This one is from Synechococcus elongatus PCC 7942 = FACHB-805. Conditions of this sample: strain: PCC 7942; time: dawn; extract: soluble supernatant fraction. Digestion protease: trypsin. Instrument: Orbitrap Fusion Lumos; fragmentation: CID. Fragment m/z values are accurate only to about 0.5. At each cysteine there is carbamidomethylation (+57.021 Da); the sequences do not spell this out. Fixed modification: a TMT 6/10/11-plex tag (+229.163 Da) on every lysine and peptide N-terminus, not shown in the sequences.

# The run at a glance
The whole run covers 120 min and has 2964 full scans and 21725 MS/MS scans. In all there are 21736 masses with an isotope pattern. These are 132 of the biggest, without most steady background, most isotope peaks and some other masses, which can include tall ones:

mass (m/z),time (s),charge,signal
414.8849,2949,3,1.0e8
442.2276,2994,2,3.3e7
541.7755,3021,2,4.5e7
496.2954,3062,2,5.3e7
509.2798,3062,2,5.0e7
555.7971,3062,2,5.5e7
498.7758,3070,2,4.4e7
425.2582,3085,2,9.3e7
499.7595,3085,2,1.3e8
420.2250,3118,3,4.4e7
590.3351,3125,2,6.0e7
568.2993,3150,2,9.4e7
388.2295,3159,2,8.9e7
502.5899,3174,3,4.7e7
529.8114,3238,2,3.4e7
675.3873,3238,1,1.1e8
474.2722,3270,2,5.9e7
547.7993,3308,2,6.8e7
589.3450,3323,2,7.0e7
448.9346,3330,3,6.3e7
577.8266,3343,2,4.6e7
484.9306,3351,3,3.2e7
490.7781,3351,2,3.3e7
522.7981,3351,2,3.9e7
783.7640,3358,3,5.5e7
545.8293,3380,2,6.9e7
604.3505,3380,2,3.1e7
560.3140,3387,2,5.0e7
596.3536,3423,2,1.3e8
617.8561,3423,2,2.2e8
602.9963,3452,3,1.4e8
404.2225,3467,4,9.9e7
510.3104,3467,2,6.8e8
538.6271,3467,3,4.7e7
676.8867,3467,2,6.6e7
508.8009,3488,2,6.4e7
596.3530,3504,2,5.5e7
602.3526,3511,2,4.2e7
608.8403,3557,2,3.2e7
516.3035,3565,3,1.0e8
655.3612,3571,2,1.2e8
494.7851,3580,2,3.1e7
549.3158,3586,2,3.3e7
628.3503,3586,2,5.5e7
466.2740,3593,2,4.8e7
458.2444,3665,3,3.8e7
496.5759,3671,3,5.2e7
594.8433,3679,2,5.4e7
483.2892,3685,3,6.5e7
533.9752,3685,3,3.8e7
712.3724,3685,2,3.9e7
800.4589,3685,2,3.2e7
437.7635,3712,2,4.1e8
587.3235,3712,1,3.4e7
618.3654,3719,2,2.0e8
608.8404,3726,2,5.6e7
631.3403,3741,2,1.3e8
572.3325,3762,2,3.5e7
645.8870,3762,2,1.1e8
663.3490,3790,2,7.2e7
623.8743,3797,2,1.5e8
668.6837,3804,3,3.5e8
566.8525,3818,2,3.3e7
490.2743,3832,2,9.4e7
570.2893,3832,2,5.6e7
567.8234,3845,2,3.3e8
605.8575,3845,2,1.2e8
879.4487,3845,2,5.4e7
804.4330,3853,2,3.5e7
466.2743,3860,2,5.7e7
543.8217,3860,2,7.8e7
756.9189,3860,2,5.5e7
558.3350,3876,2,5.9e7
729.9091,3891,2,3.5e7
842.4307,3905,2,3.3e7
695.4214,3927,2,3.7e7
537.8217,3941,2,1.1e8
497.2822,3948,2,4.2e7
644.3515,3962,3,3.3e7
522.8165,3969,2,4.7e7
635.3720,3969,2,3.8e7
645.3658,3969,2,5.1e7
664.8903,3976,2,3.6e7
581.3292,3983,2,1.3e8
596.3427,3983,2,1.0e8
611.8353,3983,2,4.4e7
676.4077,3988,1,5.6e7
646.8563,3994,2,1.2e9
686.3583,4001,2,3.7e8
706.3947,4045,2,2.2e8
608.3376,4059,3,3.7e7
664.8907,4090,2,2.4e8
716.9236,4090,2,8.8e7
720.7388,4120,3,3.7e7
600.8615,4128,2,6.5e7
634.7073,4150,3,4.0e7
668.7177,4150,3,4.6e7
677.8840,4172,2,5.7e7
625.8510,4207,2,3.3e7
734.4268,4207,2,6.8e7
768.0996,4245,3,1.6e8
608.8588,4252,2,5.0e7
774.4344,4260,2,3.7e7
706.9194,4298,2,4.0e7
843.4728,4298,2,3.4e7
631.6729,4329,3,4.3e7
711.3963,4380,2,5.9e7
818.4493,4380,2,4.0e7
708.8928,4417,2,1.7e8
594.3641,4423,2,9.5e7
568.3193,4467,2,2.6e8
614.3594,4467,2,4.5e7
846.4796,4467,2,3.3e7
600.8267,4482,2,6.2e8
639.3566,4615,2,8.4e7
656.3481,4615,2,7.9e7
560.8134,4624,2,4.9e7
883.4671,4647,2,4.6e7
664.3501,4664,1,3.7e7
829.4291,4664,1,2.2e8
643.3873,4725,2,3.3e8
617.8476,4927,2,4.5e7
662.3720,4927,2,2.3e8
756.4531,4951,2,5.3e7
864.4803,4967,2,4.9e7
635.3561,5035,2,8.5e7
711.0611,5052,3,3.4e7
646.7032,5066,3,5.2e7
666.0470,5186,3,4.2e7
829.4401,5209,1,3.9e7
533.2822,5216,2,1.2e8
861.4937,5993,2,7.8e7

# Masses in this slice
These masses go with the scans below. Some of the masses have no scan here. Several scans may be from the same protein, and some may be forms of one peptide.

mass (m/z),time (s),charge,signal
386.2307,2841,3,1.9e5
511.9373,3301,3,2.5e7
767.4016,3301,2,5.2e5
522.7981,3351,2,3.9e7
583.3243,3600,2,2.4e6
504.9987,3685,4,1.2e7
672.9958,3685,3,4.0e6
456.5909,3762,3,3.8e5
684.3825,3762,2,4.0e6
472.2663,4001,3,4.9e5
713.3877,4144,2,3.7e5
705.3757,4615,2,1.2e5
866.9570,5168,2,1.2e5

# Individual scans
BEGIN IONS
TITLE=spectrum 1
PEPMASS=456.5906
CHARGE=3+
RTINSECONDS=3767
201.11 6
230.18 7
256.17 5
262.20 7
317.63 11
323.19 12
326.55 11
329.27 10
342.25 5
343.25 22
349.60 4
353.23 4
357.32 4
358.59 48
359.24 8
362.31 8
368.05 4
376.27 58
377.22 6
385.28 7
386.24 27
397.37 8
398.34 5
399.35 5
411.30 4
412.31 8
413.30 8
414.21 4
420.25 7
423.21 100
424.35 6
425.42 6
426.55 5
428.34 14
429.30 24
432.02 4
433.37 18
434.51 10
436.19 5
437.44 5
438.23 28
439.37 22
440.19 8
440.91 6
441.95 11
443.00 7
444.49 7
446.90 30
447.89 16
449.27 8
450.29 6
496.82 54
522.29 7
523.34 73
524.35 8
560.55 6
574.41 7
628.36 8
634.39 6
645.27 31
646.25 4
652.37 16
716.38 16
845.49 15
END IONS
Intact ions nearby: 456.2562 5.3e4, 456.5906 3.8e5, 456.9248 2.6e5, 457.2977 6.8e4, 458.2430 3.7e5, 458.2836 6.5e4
Best match: DASAAAEFK (99%)
Identified fragments:
ion	m/z
y1	376.27
y2	523.34
y2++	262.20
y3	652.37
y4++	362.31
y6++	433.37
b4	574.41
b5	645.27
b5++	323.19
b6	716.38
b6++	358.59
b7	845.49
b7++	423.21
b8++	496.82
y3-H2O	634.39
y1 iso1	377.22
y2 iso1	524.35
b5 iso1	646.25

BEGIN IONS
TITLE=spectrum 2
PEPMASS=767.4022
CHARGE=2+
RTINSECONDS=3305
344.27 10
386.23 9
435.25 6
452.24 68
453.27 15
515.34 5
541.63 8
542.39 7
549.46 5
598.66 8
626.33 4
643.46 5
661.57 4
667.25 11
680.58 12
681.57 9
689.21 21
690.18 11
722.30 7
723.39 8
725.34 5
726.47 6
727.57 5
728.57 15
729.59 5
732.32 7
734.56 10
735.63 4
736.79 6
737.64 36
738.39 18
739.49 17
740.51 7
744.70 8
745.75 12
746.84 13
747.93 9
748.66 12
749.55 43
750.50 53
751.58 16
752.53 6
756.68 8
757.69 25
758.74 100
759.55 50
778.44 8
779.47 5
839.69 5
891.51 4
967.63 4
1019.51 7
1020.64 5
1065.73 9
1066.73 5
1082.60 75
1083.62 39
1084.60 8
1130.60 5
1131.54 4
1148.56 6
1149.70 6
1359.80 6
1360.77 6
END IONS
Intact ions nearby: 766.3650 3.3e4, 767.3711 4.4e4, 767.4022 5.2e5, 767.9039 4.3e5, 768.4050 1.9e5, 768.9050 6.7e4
Best match: REQLPNDNYR (99%)
Identified fragments:
ion	m/z
y3	452.24
y6	778.44
y7	891.51
y8	1019.51
y9	1148.56
b1	386.23
b2	515.34
b3	643.46
b6	967.63
b7	1082.60
b9	1359.80
b9++	680.58
y3-NH3	435.25
y9-H2O	1130.60
b3-NH3	626.33
b4-H2O	738.39
b7-NH3	1065.73
a4	728.57
parent-H2O++	758.74
y3 iso1	453.27
y8 iso1	1020.64
b7-NH3 iso1	1066.73
b7 iso1	1083.62
b9 iso1	1360.77

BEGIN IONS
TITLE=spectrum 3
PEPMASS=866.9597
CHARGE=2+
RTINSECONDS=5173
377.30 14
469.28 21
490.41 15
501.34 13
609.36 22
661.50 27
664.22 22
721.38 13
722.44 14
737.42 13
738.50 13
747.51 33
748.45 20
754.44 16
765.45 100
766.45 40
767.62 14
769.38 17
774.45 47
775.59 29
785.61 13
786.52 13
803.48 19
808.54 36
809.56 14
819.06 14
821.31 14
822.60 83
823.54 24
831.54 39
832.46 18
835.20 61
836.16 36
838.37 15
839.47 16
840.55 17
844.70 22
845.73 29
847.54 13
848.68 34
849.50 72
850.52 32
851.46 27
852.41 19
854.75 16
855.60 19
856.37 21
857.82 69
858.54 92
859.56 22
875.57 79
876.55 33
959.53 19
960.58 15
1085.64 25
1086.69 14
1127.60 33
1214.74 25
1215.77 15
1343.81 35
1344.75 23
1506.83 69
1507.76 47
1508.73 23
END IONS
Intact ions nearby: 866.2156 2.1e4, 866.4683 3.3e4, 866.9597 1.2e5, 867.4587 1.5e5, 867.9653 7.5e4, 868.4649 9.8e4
Best match: NFGLLTPIEEYHA (99%)
Identified fragments:
ion	m/z
y8	959.53
b4	661.50
b5	774.45
b6	875.57
b8	1085.64
b9	1214.74
b10	1343.81
b11	1506.83
b12++	822.60
y4-H2O	501.34
a6	847.54
parent-H2O++	857.82
b5 iso1	775.59
b6 iso1	876.55
b8 iso1	1086.69
b9 iso1	1215.77
b10 iso1	1344.75
b11 iso1	1507.76

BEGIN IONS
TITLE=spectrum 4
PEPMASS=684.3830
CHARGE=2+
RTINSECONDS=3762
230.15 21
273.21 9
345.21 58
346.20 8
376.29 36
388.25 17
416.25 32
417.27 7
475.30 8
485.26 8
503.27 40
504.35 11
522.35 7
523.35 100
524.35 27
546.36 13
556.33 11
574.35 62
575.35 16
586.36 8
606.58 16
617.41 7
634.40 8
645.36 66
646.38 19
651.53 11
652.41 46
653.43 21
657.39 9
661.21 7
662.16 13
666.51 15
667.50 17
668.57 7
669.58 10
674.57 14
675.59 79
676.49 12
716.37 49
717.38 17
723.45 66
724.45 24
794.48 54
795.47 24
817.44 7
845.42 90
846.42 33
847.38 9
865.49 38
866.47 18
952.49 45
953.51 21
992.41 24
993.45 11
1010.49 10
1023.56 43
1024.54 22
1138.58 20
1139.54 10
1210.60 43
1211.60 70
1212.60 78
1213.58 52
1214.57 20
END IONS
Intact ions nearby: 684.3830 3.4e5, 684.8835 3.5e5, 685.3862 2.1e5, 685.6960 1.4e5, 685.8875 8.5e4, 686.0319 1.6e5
The same neutral mass as scan 1, at another charge and at about the same time. Recurring here: scan 1's b4, b5, b6, b7, y1, y2 and y3.
Best match: DASAAAEFK (99%)
Identified fragments:
ion	m/z
y1	376.29
y2	523.35
y3	652.41
y4	723.45
y5	794.48
y6	865.49
y7	952.49
y8	1023.56
b1	345.21
b2	416.25
b3	503.27
b4	574.35
b5	645.36
b6	716.37
b7	845.42
b8	992.41
y3-H2O	634.40
b3-H2O	485.26
b4-H2O	556.33
a2	388.25
a3	475.30
a4	546.36
a5	617.41
a7	817.44
parent-H2O++	675.59
b2 iso1	417.27
b3 iso1	504.35
y2 iso1	524.35
b4 iso1	575.35
b5 iso1	646.38
y3 iso1	653.43
b6 iso1	717.38
y4 iso1	724.45
y5 iso1	795.47
b7 iso1	846.42
y6 iso1	866.47
y7 iso1	953.51
b8 iso1	993.45
y8 iso1	1024.54

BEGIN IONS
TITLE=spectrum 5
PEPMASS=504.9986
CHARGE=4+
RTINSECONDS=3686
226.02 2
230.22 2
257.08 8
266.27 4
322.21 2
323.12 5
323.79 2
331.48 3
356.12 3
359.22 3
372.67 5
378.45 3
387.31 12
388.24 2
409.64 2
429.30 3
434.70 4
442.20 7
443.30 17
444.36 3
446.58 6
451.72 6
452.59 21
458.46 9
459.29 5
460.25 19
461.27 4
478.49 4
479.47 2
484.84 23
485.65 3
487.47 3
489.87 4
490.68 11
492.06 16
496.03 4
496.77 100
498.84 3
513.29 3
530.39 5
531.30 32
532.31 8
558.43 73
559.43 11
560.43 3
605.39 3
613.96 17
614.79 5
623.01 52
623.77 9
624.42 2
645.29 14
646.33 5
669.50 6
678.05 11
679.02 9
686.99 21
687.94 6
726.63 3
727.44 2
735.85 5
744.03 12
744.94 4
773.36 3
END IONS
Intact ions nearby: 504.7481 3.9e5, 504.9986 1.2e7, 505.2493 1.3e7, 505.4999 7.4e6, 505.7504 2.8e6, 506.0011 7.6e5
Best match: ETANQETEHAFAHFR (99%)
Identified fragments:
ion	m/z
y2	322.21
y4	530.39
y7++	443.30
y9++	558.43
y10++	623.01
y11++	686.99
y11+++	458.46
y12++	744.03
b1	359.22
b2	460.25
b3	531.30
b4	645.29
b5	773.36
b5++	387.31
y10-H2O++	613.96
y11-H2O++	678.05
b2 iso1	461.27
b3 iso1	532.31
b4 iso1	646.33

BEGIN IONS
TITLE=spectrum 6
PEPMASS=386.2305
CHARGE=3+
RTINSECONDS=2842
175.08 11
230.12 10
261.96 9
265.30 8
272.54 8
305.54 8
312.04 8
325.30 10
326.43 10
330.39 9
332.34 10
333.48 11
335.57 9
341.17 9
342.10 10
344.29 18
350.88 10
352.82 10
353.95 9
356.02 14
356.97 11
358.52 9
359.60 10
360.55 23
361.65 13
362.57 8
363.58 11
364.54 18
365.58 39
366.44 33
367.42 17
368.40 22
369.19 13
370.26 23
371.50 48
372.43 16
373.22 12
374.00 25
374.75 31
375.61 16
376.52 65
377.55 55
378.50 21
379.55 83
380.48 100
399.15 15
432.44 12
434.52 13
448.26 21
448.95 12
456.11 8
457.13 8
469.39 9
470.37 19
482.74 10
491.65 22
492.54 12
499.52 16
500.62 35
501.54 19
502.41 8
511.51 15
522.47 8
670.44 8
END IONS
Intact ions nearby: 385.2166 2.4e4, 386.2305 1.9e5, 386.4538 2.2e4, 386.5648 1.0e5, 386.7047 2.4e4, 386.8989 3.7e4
Best match: RTSLAHSR (95%)
Identified fragments:
ion	m/z
y1	175.08
y3	399.15
y6	670.44
b4++	344.29
b5++	379.55
b6++	448.26
y4 or b2-NH3	470.37
parent-H2O+++	380.48

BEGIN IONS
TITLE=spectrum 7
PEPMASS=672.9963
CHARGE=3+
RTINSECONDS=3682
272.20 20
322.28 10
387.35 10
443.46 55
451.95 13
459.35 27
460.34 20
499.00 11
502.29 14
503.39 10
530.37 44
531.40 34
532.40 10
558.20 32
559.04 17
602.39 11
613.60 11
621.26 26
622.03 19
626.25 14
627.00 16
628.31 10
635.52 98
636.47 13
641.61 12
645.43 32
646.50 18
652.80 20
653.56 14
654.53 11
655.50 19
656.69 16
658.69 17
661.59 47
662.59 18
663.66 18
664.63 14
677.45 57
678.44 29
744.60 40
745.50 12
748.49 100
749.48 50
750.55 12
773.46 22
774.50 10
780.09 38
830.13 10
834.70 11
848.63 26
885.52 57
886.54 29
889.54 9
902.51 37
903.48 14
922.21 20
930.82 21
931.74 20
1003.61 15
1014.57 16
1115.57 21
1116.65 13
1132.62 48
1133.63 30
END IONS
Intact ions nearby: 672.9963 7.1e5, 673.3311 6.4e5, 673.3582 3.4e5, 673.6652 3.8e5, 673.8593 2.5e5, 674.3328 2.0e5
Same neutral mass as scan 5, in a different charge state and at about the same time. Shared peaks include that scan's b4, b5, y2, y4 and y7++.
Best match: ETANQETEHAFAHFR (99%)
Identified fragments:
ion	m/z
y2	322.28
y3	459.35
y4	530.37
y5	677.45
y6	748.49
y7	885.52
y7++	443.46
y8	1014.57
y14++	830.13
b4	645.43
b5	773.46
b6	902.51
b7	1003.61
b7++	502.29
b8	1132.62
b9++	635.52
b11++	744.60
b12++	780.09
b13++	848.63
b14++	922.21
y9++ or b8-H2O++	558.20
y9 or b8-NH3	1115.57
b4 iso1	646.50
y5 iso1	678.44
y6 iso1	749.48
b5 iso1	774.50
y7 iso1	886.54
b6 iso1	903.48
b8 iso1	1133.63

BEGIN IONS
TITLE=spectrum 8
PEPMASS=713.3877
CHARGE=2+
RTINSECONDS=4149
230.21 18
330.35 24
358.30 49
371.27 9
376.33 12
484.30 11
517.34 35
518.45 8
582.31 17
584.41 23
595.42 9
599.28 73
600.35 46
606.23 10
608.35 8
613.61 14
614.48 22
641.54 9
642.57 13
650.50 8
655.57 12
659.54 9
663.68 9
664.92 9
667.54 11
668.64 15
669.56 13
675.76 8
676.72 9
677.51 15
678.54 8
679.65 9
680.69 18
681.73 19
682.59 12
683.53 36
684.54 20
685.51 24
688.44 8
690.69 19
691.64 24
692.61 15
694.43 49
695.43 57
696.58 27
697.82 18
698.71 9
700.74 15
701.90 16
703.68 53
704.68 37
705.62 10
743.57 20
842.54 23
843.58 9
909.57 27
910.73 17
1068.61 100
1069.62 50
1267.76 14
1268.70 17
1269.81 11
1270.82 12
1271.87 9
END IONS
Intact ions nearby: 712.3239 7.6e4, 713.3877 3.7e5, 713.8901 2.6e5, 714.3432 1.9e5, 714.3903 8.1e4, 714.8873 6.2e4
Best match: QPEVPEWVGR (90%)
Identified fragments:
ion	m/z
y4	517.34
y6	743.57
y7	842.54
y9	1068.61
b1	358.30
b3	584.41
b4	683.53
b6	909.57
a1	330.35
a4	655.57
y4 iso1	518.45
b4 iso1	684.54
y7 iso1	843.58
b6 iso1	910.73
y9 iso1	1069.62

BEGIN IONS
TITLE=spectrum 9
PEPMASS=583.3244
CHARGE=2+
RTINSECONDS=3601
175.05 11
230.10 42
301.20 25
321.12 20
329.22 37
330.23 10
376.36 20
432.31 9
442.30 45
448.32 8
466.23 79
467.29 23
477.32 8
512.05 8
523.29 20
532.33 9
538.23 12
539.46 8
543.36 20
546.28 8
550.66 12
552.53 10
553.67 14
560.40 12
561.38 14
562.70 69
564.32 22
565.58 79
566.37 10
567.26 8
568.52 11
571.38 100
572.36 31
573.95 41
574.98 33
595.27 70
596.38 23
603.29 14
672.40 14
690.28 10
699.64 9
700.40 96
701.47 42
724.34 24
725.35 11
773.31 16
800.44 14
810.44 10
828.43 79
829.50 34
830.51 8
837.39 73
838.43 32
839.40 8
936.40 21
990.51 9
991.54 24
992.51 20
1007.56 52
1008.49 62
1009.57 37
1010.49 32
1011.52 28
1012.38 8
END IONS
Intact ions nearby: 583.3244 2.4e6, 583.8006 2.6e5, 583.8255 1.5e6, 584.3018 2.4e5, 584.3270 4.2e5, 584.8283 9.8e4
Best match: VIEEQYR (99%)
Identified fragments:
ion	m/z
y1	175.05
y3	466.23
y4	595.27
y5	724.34
y6	837.39
b1	329.22
b2	442.30
b3	571.38
b4	700.40
b5	828.43
b6	991.54
y2-NH3	321.12
b5-H2O	810.44
a1	301.20
a3	543.36
a4	672.40
a5	800.44
y3 iso1	467.29
b3 iso1	572.36
y4 iso1	596.38
b4 iso1	701.47
y5 iso1	725.35
b5 iso1	829.50
y6 iso1	838.43

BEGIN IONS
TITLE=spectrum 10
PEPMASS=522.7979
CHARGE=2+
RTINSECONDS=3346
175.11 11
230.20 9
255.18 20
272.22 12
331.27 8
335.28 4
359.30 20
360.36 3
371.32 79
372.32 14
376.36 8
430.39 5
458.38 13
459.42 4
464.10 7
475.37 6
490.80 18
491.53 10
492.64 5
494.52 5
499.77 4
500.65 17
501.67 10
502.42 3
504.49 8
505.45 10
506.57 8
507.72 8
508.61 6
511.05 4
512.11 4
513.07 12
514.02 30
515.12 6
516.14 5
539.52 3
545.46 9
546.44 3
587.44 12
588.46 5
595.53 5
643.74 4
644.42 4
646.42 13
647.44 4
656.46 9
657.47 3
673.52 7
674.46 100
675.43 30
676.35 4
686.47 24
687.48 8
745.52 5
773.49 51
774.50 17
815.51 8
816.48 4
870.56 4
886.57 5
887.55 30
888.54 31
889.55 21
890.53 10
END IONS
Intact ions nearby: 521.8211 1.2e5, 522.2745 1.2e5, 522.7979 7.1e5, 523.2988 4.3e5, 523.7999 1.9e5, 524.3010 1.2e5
Best match: EVSEVPR (99%)
Identified fragments:
ion	m/z
y1	175.11
y2	272.22
y3	371.32
y5	587.44
y6	686.47
b1	359.30
b2	458.38
b3	545.46
b4	674.46
b5	773.49
b6	870.56
y2-NH3	255.18
b4-H2O	656.46
a1	331.27
a2	430.39
a4	646.42
a5	745.52
parent-H2O++	514.02
b1 iso1	360.36
y3 iso1	372.32
b2 iso1	459.42
b3 iso1	546.44
y5 iso1	588.46
b4-H2O iso1	657.47
b4 iso1	675.43
y6 iso1	687.48
b5 iso1	774.50

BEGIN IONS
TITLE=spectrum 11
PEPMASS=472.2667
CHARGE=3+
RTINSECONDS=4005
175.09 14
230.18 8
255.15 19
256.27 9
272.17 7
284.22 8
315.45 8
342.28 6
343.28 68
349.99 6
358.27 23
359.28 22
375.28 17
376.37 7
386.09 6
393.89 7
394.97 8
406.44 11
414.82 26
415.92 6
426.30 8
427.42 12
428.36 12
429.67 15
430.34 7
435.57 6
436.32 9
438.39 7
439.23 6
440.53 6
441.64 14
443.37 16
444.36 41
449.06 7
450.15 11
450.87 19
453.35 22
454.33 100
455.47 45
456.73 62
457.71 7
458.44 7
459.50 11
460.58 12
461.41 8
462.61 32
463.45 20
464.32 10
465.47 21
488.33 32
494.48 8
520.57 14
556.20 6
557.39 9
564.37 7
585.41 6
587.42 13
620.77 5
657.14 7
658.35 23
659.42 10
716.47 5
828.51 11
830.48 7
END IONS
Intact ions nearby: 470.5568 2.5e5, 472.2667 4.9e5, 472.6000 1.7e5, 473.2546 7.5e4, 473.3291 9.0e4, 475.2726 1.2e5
Best match: QNLNEVLAER (99%)
Identified fragments:
ion	m/z
y1	175.09
y3	375.28
y4	488.33
y5	587.42
y6	716.47
y7	830.48
b1	358.27
b3	585.41
b5	828.51
b5++	414.82
b2-H2O	454.33
a2	444.36
a3	557.39

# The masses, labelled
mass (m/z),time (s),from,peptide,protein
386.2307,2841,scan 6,RTSLAHSR,clpP1
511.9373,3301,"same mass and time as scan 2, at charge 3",REQLPNDNYR,nusA
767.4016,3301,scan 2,REQLPNDNYR,nusA
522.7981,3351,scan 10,EVSEVPR,nusA
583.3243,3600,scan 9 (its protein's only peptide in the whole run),VIEEQYR,Cyclic nucleotide-binding domain (cNMP-BD) protein (Q31LY4) (rests on one peptide)
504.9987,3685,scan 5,ETANQETEHAFAHFR,Rubrerythrin (Q31MP0)
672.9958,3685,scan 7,ETANQETEHAFAHFR,Rubrerythrin (Q31MP0)
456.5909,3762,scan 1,DASAAAEFK,Rubrerythrin (Q31MP0)
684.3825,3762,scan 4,DASAAAEFK,Rubrerythrin (Q31MP0)
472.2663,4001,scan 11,QNLNEVLAER,clpP1
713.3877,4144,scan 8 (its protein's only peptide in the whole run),QPEVPEWVGR,MAPEG family protein (Q31QW4) (rests on one peptide)
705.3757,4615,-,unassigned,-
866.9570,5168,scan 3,NFGLLTPIEEYHA,Rubrerythrin (Q31MP0)

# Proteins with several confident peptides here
- Scans 1, 3, 4, 5 and 7: 3 peptides of Rubrerythrin (Synpcc7942_1649, Q31MP0). These scans cover residues 47-61, 115-123 and 142-154 of its 238 residues.
- Scans 2 and 10: 2 peptides of Transcription termination/antitermination protein NusA (nusA, Q31LL7). These scans cover residues 187-196 and 207-213 of its 441 residues.
- Scans 6 and 11: 2 peptides of ATP-dependent Clp protease proteolytic subunit 1 (clpP1, P54415). These scans cover residues 110-117 and 146-155 of its 197 residues.